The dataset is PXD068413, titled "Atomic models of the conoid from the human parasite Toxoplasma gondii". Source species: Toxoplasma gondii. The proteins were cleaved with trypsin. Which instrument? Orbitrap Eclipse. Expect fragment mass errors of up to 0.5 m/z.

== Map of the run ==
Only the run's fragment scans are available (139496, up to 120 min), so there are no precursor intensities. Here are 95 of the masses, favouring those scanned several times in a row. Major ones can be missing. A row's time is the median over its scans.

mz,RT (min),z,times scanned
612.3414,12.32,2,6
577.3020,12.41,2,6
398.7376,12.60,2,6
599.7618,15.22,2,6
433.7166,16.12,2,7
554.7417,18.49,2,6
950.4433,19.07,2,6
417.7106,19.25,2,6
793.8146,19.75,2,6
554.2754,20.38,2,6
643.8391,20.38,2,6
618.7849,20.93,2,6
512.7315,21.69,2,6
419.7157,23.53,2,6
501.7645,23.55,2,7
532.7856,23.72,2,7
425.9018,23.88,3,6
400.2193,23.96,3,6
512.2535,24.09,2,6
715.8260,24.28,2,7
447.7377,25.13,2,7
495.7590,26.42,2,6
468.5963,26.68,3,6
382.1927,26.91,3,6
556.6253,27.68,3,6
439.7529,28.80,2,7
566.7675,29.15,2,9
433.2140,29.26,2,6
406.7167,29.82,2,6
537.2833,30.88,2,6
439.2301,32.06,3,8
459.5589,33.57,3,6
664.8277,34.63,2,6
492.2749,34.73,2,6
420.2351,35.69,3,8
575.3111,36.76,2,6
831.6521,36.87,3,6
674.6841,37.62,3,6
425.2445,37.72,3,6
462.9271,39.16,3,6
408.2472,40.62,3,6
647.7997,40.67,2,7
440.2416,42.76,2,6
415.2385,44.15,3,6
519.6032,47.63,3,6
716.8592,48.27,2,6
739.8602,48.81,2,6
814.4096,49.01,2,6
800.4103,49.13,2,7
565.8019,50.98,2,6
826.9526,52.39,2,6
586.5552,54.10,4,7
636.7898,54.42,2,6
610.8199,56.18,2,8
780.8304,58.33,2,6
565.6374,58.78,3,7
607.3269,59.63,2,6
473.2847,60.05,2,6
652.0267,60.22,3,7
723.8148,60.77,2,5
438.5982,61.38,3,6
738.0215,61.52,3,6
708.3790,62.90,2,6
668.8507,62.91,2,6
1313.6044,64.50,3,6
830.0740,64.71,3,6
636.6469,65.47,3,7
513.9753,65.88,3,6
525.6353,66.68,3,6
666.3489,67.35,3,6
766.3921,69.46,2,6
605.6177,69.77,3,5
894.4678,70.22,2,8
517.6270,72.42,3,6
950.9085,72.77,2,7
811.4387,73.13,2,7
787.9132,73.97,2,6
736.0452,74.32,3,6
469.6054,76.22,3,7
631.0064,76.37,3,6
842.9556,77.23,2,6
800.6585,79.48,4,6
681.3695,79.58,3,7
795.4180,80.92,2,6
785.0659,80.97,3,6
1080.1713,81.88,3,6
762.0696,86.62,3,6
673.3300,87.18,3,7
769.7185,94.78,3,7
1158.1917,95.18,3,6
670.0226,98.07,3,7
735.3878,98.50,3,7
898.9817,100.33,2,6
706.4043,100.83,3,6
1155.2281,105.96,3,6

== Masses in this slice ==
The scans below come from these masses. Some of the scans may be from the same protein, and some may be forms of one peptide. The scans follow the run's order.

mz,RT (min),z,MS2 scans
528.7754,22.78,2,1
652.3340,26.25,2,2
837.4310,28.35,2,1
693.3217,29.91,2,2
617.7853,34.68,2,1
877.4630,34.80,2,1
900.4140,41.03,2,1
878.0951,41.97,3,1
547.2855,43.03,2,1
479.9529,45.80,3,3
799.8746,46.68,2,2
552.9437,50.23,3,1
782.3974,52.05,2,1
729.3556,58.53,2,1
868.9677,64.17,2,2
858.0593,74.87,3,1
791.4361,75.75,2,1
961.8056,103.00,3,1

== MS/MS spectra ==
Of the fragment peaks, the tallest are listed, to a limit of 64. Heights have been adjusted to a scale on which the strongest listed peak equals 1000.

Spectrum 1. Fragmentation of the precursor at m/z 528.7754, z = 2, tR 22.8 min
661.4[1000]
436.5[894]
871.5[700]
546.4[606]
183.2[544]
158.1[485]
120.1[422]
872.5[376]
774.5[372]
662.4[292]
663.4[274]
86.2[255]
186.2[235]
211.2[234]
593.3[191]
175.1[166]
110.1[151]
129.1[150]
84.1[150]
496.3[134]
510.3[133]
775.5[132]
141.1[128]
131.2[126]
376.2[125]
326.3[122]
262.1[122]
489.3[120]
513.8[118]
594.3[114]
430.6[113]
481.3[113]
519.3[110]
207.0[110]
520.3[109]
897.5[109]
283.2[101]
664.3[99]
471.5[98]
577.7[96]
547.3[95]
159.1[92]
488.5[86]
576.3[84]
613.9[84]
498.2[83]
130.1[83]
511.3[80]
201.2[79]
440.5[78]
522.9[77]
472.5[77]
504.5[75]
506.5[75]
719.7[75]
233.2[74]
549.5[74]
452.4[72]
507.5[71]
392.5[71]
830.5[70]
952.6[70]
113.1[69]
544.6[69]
Candidate: NAPIDGISNR
ID confidence: 99%
Alternatives: none
From: Uncharacterized protein (TGME49_297120, S8FBD0)
Fragment ions: 86.2 = L/I immonium; 158.1 = a2; 175.1 = y1; 186.2 = b2; 283.2 = b3; 376.2 = y3; 436.5 = y8++; 489.3 = y4; 546.4 = y5; 547.3 = y5 M+1; 661.4 = y6; 662.4 = y6 M+1; 774.5 = y7; 775.5 = y7 M+1; 871.5 = y8; 872.5 = y8 M+1

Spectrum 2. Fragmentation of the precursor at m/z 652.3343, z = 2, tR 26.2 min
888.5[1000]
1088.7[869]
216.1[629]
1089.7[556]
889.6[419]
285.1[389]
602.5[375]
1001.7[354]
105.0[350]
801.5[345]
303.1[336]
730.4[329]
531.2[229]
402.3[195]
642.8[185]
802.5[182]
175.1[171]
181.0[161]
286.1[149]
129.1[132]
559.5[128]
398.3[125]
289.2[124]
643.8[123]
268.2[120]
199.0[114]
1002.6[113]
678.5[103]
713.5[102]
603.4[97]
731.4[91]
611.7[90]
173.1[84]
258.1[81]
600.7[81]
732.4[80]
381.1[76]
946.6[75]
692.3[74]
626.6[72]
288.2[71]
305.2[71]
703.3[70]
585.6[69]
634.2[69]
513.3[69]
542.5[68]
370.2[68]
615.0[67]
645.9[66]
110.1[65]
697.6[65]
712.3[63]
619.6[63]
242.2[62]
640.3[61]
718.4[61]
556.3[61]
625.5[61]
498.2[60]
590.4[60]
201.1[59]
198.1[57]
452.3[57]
Candidate: SQSLSAQAELNR
ID confidence: 99%
Alternatives: none
From: Uncharacterized protein (TGME49_297120, S8FBD0)
Fragment ions: 175.1 = y1; 198.1 = b2-H2O; 199.0 = b2-NH3; 216.1 = b2; 285.1 = b3-H2O; 289.2 = y2; 303.1 = b3; 398.3 = b4-H2O; 402.3 = y3; 513.3 = y4-H2O; 531.2 = y4; 556.3 = b6-H2O; 602.5 = y5; 603.4 = y5 M+1; 713.5 = y6-NH3; 730.4 = y6; 731.4 = y6 M+1; 801.5 = y7; 802.5 = y7 M+1; 888.5 = y8; 889.6 = y8 M+1; 1001.7 = y9; 1002.6 = y9 M+1; 1088.7 = y10; 1089.7 = y10 M+1

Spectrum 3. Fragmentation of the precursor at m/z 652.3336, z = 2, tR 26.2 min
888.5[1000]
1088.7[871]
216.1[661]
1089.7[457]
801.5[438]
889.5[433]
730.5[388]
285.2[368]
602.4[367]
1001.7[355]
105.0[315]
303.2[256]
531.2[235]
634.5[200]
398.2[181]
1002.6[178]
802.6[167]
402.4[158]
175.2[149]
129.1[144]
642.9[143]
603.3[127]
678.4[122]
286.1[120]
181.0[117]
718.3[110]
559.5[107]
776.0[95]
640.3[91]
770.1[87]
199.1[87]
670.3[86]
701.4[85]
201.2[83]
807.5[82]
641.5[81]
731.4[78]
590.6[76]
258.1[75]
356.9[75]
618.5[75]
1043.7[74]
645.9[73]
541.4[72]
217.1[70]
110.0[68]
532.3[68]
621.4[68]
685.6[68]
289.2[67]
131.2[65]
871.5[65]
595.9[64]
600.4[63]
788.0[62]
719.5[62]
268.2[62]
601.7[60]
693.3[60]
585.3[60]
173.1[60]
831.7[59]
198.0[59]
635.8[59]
The same precursor as scan 2 and at about the same time. The peaks in common include that scan's y2, y3, y5, y6, y7, y8, y9 and y10.
Candidate: SQSLSAQAELNR
ID confidence: 99%
Alternatives: none
From: Uncharacterized protein (TGME49_297120, S8FBD0)
Fragment ions: 175.2 = y1; 199.1 = b2-NH3; 216.1 = b2; 285.2 = b3-H2O; 289.2 = y2; 303.2 = b3; 398.2 = b4-H2O; 402.4 = y3; 585.3 = y5-NH3; 602.4 = y5; 603.3 = y5 M+1; 730.5 = y6; 731.4 = y6 M+1; 801.5 = y7; 802.6 = y7 M+1; 871.5 = y8-NH3; 888.5 = y8; 889.5 = y8 M+1; 1001.7 = y9; 1002.6 = y9 M+1; 1088.7 = y10; 1089.7 = y10 M+1

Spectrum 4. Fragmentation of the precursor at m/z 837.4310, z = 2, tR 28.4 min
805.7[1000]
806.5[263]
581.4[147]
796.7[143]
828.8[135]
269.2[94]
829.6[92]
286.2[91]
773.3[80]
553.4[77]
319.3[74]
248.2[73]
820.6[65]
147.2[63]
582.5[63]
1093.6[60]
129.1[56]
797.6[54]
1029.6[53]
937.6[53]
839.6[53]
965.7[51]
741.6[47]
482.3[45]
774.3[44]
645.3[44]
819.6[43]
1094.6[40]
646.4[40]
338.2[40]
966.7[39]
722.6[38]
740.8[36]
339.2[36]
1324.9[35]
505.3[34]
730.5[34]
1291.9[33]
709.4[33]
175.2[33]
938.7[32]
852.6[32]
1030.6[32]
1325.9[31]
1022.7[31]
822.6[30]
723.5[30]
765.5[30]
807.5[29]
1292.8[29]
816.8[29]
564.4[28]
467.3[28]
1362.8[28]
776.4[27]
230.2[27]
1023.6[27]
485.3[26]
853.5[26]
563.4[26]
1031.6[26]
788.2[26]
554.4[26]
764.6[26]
Candidate: ERPVVPSSIGM[+15.9949]GEATK
ID confidence: 99%
Alternatives: none
From: Uncharacterized protein (TGME49_297120, S8FBD0)
Fragment ions: 129.1 = y1-H2O; 147.2 = y1; 230.2 = y2-H2O; 248.2 = y2; 269.2 = b2-NH3; 286.2 = b2; 319.3 = y3; 482.3 = b4; 505.3 = y5; 553.4 = a5; 563.4 = b5-H2O; 564.4 = b5-NH3; 581.4 = b5; 582.5 = b5 M+1; 709.4 = y7; 765.5 = b7; 828.8 = p-H2O++; 852.6 = b8; 937.6 = a9; 965.7 = b9; 966.7 = b9 M+1; 1022.7 = b10; 1093.6 = y11; 1094.6 = y11 M+1; 1291.9 = y13; 1292.8 = y13 M+1

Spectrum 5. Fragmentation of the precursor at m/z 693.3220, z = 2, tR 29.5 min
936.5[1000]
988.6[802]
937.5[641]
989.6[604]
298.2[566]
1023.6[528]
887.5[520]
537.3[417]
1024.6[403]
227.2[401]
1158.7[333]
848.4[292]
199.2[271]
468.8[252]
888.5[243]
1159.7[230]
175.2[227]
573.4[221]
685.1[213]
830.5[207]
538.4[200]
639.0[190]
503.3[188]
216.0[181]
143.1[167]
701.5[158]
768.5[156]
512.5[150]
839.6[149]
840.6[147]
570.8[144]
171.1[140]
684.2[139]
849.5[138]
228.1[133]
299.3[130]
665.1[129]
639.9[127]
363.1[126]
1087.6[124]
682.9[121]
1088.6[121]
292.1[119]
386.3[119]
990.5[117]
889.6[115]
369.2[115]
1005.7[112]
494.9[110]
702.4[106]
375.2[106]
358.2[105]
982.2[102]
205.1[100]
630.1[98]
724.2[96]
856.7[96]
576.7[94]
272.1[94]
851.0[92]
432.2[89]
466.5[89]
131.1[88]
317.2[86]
Candidate: SAGM[+15.9949]SPAETYSLR
ID confidence: 99%
Alternatives: none
From: Uncharacterized protein (TGME49_297120, S8FBD0)
Fragment ions: 131.1 = a2; 175.2 = y1; 216.0 = b3; 358.2 = y3-NH3; 363.1 = b4; 375.2 = y3; 432.2 = b5-H2O; 468.8 = y8++; 512.5 = y9++; 768.5 = y6; 839.6 = y7; 848.4 = b9; 849.5 = b9 M+1; 936.5 = y8; 937.5 = y8 M+1; 1023.6 = y9; 1024.6 = y9 M+1

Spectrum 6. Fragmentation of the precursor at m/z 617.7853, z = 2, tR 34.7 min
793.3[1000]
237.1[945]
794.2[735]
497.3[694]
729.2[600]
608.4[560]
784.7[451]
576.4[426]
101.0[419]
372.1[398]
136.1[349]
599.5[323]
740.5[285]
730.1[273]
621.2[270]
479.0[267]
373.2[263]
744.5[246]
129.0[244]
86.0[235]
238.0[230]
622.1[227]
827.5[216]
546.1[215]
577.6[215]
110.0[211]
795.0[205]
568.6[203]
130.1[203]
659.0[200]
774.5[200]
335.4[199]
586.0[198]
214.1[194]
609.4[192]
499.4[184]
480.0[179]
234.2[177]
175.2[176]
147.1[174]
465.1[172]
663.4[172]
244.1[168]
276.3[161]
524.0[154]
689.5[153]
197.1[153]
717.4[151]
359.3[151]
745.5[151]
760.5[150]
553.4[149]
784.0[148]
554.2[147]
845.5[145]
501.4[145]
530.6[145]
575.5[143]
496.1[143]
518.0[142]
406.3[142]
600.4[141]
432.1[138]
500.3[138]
Candidate: KDQASEDAGGTR
ID confidence: 55%
Alternatives: another sequence or form (45%)
From: Uncharacterized protein (TGME49_280590, A0A125YM71), if the peptide is right
Fragment ions: 101.0 = a1; 175.2 = y1; 244.1 = b2; 276.3 = y2; 372.1 = b3; 576.4 = y6; 608.4 = p-H2O++; 774.5 = b7; 845.5 = b8

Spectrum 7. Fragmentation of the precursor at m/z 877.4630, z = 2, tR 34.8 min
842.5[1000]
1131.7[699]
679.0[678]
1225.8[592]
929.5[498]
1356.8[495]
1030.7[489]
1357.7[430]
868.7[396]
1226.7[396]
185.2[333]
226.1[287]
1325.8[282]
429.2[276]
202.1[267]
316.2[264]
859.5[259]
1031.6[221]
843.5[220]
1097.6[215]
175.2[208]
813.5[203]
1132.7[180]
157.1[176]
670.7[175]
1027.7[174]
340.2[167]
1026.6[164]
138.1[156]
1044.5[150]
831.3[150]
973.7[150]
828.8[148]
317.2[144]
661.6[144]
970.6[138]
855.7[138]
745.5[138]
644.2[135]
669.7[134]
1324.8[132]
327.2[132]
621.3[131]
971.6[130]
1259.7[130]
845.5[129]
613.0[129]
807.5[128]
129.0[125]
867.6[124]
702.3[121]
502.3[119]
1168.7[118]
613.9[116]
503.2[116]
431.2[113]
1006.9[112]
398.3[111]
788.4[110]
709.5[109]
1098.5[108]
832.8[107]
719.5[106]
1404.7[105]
Candidate: ALVNPQTTSPTAAAQQR
ID confidence: 99%
Alternatives: none
From: Family UPF0121 protein (TGME49_270270, S8EYA7)
Fragment ions: 157.1 = y1-H2O or a2; 175.2 = y1; 185.2 = b2; 398.3 = b4; 431.2 = y3; 502.3 = y4; 679.0 = y13++; 745.5 = y7; 807.5 = b8-H2O; 842.5 = y8; 843.5 = y8 M+1; 868.7 = p-H2O++; 929.5 = y9; 1030.7 = y10; 1031.6 = y10 M+1; 1131.7 = y11; 1132.7 = y11 M+1; 1259.7 = y12; 1356.8 = y13; 1357.7 = y13 M+1

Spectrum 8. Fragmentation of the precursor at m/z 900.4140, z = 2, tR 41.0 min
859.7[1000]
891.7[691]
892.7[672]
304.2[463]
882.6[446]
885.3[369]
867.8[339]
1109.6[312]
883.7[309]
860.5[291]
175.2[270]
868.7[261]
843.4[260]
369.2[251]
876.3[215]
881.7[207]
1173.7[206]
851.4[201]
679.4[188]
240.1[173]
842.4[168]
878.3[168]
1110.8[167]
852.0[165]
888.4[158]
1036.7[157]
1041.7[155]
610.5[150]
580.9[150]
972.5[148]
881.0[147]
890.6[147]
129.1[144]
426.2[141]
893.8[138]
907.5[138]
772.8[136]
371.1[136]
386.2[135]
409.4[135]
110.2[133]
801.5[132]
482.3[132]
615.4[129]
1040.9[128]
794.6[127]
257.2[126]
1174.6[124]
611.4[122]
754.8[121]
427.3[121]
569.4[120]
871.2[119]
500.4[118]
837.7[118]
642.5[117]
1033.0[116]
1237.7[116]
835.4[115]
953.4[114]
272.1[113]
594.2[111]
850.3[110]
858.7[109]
Candidate: QQELQHELDLM[+15.9949]DER
ID confidence: 99%
Alternatives: none
From: Uncharacterized protein (TGME49_297120, S8FBD0)
Fragment ions: 110.2 = H immonium; 175.2 = y1; 240.1 = b2-NH3; 257.2 = b2; 304.2 = y2; 369.2 = b3-NH3; 386.2 = b3; 482.3 = b4-NH3; 610.5 = b5-NH3; 679.4 = y5; 794.6 = y6; 891.7 = p-H2O++; 907.5 = y7; 1036.7 = y8; 1173.7 = y9; 1174.6 = y9 M+1

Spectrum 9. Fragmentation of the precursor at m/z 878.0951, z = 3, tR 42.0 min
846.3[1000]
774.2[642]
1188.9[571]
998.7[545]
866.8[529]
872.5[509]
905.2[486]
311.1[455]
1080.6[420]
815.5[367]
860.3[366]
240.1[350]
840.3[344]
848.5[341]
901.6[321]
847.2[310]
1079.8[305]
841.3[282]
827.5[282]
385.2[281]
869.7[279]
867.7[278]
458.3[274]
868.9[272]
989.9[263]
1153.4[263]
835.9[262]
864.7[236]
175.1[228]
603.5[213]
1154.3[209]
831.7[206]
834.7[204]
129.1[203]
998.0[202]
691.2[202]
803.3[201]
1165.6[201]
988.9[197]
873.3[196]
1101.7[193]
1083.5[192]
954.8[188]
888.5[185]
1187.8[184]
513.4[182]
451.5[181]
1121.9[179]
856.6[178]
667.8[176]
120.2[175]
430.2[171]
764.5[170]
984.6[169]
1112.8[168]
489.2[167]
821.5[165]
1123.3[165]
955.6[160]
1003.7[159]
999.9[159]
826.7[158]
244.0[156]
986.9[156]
Candidate: QQAFYSTQGQLSQTYHNHQPLR
ID confidence: 99%
Alternatives: none
From: Uncharacterized protein (TGME49_297120, S8FBD0)
Fragment ions: 120.2 = F immonium; 175.1 = y1; 240.1 = b2-NH3; 311.1 = b3-NH3; 385.2 = y3; 458.3 = b4-NH3; 513.4 = y4; 691.2 = y11++; 764.5 = y6; 840.3 = y14++; 866.8 = b15++; 872.5 = p-H2O+++; 901.6 = y7; 954.8 = y16++; 998.0 = y17++; 1079.8 = y18++; 1153.4 = y19++; 1165.6 = y9; 1188.9 = y20++

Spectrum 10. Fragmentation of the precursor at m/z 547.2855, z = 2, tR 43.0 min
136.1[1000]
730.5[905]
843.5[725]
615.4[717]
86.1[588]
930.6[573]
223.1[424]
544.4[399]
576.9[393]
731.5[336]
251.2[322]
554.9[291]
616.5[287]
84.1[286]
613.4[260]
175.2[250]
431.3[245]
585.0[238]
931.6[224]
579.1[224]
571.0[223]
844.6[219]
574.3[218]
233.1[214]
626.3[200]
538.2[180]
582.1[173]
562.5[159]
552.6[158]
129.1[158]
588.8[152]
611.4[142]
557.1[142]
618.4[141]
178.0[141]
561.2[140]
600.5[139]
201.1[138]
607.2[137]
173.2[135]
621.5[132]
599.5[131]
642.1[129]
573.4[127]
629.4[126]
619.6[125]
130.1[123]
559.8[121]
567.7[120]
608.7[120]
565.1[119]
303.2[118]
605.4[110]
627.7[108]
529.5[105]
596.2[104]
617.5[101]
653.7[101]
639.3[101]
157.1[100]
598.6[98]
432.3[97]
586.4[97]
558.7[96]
Candidate: YSLDALQQR
ID confidence: 99%
Alternatives: none
From: Uncharacterized protein (TGME49_297120, S8FBD0)
Fragment ions: 86.1 = L/I immonium; 157.1 = y1-H2O; 175.2 = y1; 223.1 = a2; 233.1 = b2-H2O; 251.2 = b2; 303.2 = y2; 431.3 = y3; 432.3 = y3 M+1; 538.2 = p-H2O++; 544.4 = y4; 615.4 = y5; 616.5 = y5 M+1; 730.5 = y6; 731.5 = y6 M+1; 843.5 = y7; 844.6 = y7 M+1; 930.6 = y8; 931.6 = y8 M+1

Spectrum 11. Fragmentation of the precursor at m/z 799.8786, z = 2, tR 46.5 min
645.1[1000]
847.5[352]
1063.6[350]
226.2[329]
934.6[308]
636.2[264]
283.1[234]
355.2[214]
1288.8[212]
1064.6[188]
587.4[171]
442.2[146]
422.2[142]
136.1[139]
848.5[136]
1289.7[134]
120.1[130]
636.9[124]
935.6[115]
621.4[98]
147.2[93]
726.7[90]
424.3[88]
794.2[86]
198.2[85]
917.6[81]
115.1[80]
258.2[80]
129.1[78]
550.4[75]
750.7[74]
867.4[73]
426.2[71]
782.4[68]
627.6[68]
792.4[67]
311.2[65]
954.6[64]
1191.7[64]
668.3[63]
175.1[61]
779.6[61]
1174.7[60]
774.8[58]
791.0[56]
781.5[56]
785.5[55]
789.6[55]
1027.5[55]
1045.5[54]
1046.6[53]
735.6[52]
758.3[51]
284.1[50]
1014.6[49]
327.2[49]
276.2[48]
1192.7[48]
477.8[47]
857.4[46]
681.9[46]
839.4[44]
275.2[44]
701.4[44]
Candidate: FYPQESPEAQFQK
ID confidence: 99%
Alternatives: none
From: Uncharacterized protein (TGME49_297120, S8FBD0)
Fragment ions: 129.1 = y1-H2O; 136.1 = Y immonium; 147.2 = y1; 258.2 = y2-NH3; 275.2 = y2; 283.1 = a2; 311.2 = b2; 422.2 = y3; 424.3 = y7++; 550.4 = y4; 587.4 = y10-H2O++; 621.4 = y5; 645.1 = y11++; 726.7 = y12++; 791.0 = p-H2O++; 847.5 = y7; 848.5 = y7 M+1; 917.6 = y8-NH3; 934.6 = y8; 935.6 = y8 M+1; 1045.5 = y9-H2O; 1063.6 = y9; 1064.6 = y9 M+1; 1174.7 = y10-NH3; 1191.7 = y10; 1192.7 = y10 M+1; 1288.8 = y11; 1289.7 = y11 M+1

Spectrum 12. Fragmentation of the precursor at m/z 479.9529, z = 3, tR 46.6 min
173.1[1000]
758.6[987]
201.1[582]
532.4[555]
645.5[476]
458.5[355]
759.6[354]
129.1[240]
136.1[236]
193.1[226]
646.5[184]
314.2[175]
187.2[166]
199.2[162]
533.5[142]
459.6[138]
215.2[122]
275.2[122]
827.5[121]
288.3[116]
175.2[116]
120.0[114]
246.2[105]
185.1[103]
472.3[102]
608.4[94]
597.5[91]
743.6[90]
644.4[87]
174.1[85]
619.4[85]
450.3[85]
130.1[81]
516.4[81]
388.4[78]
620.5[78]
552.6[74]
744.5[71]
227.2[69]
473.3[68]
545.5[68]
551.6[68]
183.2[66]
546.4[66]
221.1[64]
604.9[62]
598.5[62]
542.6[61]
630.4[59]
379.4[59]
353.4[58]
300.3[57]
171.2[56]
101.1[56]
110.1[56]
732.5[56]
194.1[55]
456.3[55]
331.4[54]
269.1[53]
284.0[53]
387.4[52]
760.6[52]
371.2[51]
Candidate: unknown

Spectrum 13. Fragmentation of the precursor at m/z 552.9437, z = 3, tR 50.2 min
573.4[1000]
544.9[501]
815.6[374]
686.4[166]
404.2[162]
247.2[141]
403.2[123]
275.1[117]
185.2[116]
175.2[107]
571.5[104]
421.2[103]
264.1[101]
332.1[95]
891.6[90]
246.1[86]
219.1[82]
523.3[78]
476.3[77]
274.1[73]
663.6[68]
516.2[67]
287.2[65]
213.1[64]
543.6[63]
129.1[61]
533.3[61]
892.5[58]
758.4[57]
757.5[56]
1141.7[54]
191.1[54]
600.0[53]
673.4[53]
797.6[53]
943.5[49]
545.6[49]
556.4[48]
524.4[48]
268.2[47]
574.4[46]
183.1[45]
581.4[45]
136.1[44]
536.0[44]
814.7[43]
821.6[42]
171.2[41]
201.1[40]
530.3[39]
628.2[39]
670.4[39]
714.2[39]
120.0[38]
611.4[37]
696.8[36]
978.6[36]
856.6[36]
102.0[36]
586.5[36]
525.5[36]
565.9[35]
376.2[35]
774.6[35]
Candidate: M[+15.9949]ALPSPTSVSFPHGGR
ID confidence: 90%
Alternatives: none
From: Uncharacterized protein (TGME49_297120, S8FBD0)
Fragment ions: 175.2 = y1; 191.1 = a2; 201.1 = b2-H2O; 219.1 = b2; 332.1 = b3; 404.2 = y12-H2O+++; 516.2 = b5; 523.3 = y5; 571.5 = y11++; 670.4 = y6; 757.5 = y7; 943.5 = y9; 1141.7 = y11

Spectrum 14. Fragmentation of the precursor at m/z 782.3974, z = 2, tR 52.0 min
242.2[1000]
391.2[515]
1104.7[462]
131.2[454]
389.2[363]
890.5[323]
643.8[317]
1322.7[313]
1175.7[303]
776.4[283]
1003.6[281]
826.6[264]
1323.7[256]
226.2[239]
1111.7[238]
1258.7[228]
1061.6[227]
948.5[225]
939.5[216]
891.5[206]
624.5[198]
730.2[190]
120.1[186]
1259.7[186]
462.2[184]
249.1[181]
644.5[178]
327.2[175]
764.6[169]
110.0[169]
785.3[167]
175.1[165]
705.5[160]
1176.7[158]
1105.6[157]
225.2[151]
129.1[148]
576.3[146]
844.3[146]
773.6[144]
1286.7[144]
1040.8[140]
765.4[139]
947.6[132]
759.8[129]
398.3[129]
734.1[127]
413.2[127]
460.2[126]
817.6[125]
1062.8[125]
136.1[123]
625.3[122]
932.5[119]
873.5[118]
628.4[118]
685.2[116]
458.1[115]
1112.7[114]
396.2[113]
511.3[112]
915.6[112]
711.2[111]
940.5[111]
Candidate: LQFATLNAENAPM[+15.9949]K
ID confidence: 99%
Alternatives: none
From: Uncharacterized protein (TGME49_297120, S8FBD0)
Fragment ions: 120.1 = F immonium; 225.2 = b2-NH3; 242.2 = b2; 389.2 = b3; 391.2 = y3; 460.2 = b4; 462.2 = y4; 576.3 = y5; 773.6 = p-H2O++; 776.4 = y7; 890.5 = y8; 891.5 = y8 M+1; 1003.6 = y9; 1104.7 = y10; 1105.6 = y10 M+1; 1175.7 = y11; 1176.7 = y11 M+1; 1322.7 = y12; 1323.7 = y12 M+1

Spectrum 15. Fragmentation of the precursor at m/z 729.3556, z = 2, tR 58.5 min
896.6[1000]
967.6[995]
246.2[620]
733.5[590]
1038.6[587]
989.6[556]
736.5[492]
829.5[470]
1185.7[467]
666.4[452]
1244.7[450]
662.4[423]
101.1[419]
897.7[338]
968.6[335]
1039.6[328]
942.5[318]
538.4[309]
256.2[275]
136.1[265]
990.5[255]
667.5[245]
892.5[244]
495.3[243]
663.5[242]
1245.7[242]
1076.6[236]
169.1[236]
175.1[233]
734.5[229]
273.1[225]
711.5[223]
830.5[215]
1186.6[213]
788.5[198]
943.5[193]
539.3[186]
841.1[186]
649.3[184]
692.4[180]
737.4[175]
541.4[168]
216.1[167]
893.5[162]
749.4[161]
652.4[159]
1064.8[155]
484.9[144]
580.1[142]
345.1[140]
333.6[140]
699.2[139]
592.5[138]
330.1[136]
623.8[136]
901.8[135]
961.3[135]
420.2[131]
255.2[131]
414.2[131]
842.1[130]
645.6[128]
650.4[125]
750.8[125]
Candidate: GSQFAAYASLTDAR
ID confidence: 99%
Alternatives: none
From: Uncharacterized protein (TGME49_297120, S8FBD0)
Fragment ions: 136.1 = Y immonium; 175.1 = y1; 246.2 = y2; 255.2 = b3-H2O; 256.2 = b3-NH3; 273.1 = b3; 420.2 = b4; 662.4 = y6; 663.5 = y6 M+1; 733.5 = y7; 734.5 = y7 M+1; 896.6 = y8; 897.7 = y8 M+1; 967.6 = y9; 968.6 = y9 M+1; 1038.6 = y10; 1039.6 = y10 M+1; 1185.7 = y11; 1186.6 = y11 M+1

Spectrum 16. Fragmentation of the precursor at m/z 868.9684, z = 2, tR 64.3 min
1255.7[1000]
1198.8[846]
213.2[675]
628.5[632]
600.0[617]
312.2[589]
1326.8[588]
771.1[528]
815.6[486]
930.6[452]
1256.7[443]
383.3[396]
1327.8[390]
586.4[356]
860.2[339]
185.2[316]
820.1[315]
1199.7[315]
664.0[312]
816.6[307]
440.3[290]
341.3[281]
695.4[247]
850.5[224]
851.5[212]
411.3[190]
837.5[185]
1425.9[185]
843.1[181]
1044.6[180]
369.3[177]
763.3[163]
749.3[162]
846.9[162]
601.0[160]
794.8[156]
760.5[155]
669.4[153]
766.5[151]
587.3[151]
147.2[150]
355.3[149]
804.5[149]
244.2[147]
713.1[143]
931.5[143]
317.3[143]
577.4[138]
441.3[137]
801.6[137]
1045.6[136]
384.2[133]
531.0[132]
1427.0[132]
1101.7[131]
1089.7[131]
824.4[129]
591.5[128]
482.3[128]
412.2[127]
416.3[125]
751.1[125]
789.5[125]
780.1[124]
Candidate: VLVVAGPGNN[+0.9840]GGDGLVAAR
ID confidence: 95%
Alternatives: none
From: NAD(P)H-hydrate epimerase (TGME49_249650, A0A125YQX0)
Fragment ions: 185.2 = a2; 213.2 = b2; 312.2 = b3; 317.3 = y3; 411.3 = b4; 416.3 = y4; 482.3 = b5; 586.4 = y6; 587.3 = y6 M+1; 600.0 = y13++; 628.5 = y14++; 664.0 = y15++; 763.3 = y17++; 789.5 = b9-H2O; 815.6 = y9; 816.6 = y9 M+1; 860.2 = p-H2O++; 930.6 = y10; 931.5 = y10 M+1; 1044.6 = y11; 1045.6 = y11 M+1; 1101.7 = y12; 1198.8 = y13; 1199.7 = y13 M+1; 1255.7 = y14; 1256.7 = y14 M+1; 1326.8 = y15; 1327.8 = y15 M+1; 1425.9 = y16; 1427.0 = y16 M+1

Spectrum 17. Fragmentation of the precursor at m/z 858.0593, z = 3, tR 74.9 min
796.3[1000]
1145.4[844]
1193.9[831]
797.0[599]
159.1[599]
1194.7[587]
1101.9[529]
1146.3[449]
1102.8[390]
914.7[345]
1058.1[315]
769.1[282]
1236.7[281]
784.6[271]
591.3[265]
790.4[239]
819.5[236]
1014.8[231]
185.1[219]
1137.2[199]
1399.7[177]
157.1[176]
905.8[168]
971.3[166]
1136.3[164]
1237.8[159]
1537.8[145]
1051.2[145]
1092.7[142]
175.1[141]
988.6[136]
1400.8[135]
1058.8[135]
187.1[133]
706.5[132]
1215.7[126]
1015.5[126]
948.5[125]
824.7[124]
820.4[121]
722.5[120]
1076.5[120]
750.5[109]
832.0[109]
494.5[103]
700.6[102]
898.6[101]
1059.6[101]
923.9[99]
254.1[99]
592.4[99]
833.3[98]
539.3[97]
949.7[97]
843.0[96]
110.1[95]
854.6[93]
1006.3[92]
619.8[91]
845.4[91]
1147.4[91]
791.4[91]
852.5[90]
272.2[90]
Candidate: SVPSSSSLYQHYC[+57.0215]QELDSELSR
ID confidence: 99%
Alternatives: none
From: Uncharacterized protein (TGME49_297120, S8FBD0)
Fragment ions: 110.1 = H immonium; 157.1 = y1-H2O; 159.1 = a2; 175.1 = y1; 187.1 = b2; 591.3 = y5; 592.4 = y5 M+1; 700.6 = y11++; 706.5 = y6; 769.1 = y12++; 796.3 = y20+++; 819.5 = y7; 820.4 = y7 M+1; 833.3 = y13++; 914.7 = y14++; 948.5 = y8; 949.7 = y8 M+1; 971.3 = y15++; 1014.8 = y16++; 1058.1 = y17++; 1076.5 = y9; 1092.7 = y18-H2O++; 1101.9 = y18++; 1136.3 = y19-H2O++; 1145.4 = y19++; 1193.9 = y20++; 1236.7 = y10; 1237.8 = y10 M+1; 1399.7 = y11; 1400.8 = y11 M+1

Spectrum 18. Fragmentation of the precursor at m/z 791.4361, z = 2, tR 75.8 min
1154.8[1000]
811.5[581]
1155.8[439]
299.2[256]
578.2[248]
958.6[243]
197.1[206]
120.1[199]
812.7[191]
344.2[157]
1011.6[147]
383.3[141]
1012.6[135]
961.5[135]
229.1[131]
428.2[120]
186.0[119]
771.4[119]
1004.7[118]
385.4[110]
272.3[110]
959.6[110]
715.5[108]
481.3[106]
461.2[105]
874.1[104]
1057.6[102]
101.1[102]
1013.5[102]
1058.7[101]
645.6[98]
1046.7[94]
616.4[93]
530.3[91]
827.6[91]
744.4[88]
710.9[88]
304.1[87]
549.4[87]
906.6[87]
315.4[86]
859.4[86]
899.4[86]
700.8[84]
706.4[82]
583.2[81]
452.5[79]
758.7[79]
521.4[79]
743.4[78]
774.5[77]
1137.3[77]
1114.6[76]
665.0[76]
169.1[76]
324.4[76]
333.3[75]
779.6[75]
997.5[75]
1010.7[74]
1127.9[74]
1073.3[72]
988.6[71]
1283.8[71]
Candidate: LGQEPVFPVTELPR
ID confidence: 50%
Alternatives: IGQEPVFPVTELPR (50%)
From: CDP-alcohol phosphatidyltransferase superfamily protein (TGME49_254540, S8F778)
Fragment ions (best match): 120.1 = F immonium; 272.3 = y2; 299.2 = b3; 385.4 = y3; 428.2 = b4; 706.4 = y12++; 743.4 = a7; 771.4 = b7; 811.5 = y7; 812.7 = y7 M+1; 958.6 = y8; 959.6 = y8 M+1; 1057.6 = y9; 1154.8 = y10; 1155.8 = y10 M+1; 1283.8 = y11

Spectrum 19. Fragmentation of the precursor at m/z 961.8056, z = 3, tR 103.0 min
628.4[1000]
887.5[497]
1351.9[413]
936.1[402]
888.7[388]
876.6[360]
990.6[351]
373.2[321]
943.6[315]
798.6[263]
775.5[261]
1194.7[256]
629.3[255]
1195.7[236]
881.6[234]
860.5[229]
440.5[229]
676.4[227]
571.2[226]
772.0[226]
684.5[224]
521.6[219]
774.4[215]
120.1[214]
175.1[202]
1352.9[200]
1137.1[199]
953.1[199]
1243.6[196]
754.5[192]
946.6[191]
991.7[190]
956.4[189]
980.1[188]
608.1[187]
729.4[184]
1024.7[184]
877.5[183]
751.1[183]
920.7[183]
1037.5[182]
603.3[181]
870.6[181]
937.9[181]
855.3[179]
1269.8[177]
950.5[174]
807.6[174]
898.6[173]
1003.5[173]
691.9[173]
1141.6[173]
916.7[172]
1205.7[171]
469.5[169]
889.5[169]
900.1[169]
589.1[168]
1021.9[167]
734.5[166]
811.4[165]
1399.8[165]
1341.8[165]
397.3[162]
Candidate: FPFLGGGPNPGVESQGFGFNTFPGTPTR with an M+1 precursor
ID confidence: 85%
Alternatives: another sequence or form (15%)
From: Uncharacterized protein (TGME49_280590, A0A125YM71)
Fragment ions: 120.1 = F immonium; 175.1 = y1; 373.2 = y3; 628.4 = y6; 629.3 = y6 M+1; 676.4 = b7; 775.5 = y7; 798.6 = y15-H2O++; 807.6 = y15++; 876.6 = y8; 877.5 = y8 M+1; 887.5 = b9; 990.6 = y9; 991.7 = y9 M+1; 1194.7 = y11; 1195.7 = y11 M+1; 1269.8 = b13; 1341.8 = y12

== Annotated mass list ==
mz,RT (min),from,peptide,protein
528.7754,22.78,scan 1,NAPIDGISNR,Uncharacterized protein (S8FBD0)
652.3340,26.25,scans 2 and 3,SQSLSAQAELNR,Uncharacterized protein (S8FBD0)
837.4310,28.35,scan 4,ERPVVPSSIGM[+15.9949]GEATK,Uncharacterized protein (S8FBD0)
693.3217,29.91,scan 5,SAGM[+15.9949]SPAETYSLR,Uncharacterized protein (S8FBD0)
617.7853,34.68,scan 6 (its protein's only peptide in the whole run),KDQASEDAGGTR (uncertain),"Uncharacterized protein (A0A125YM71), if the peptide is right (rests on one peptide)"
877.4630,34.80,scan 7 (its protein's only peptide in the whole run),ALVNPQTTSPTAAAQQR,Family UPF0121 protein (S8EYA7) (rests on one peptide)
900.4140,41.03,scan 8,QQELQHELDLM[+15.9949]DER,Uncharacterized protein (S8FBD0)
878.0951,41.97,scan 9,QQAFYSTQGQLSQTYHNHQPLR,Uncharacterized protein (S8FBD0)
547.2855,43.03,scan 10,YSLDALQQR,Uncharacterized protein (S8FBD0)
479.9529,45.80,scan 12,unknown,-
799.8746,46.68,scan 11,FYPQESPEAQFQK,Uncharacterized protein (S8FBD0)
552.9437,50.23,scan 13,M[+15.9949]ALPSPTSVSFPHGGR,Uncharacterized protein (S8FBD0)
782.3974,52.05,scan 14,LQFATLNAENAPM[+15.9949]K,Uncharacterized protein (S8FBD0)
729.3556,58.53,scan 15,GSQFAAYASLTDAR,Uncharacterized protein (S8FBD0)
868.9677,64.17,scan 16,VLVVAGPGNN[+0.9840]GGDGLVAAR,NAD(P)H-hydrate epimerase (A0A125YQX0)
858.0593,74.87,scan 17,SVPSSSSLYQHYC[+57.0215]QELDSELSR,Uncharacterized protein (S8FBD0)
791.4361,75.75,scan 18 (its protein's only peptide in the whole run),LGQEPVFPVTELPR (I or L uncertain),CDP-alcohol phosphatidyltransferase superfamily protein (S8F778) (rests on one peptide)
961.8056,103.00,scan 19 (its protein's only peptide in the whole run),FPFLGGGPNPGVESQGFGFNTFPGTPTR with an M+1 precursor,Uncharacterized protein (A0A125YM71) (rests on one peptide)

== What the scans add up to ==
- Scans 1, 2, 3, 4, 5, 8, 9, 10, 11, 13, 14, 15 and 17: 12 peptides of Uncharacterized protein (TGME49_297120, S8FBD0). These scans cover residues 96-140, 143-154, 160-181, 323-351, 497-510, 558-570, 621-634, 653-662 and 691-706 of its 760 residues.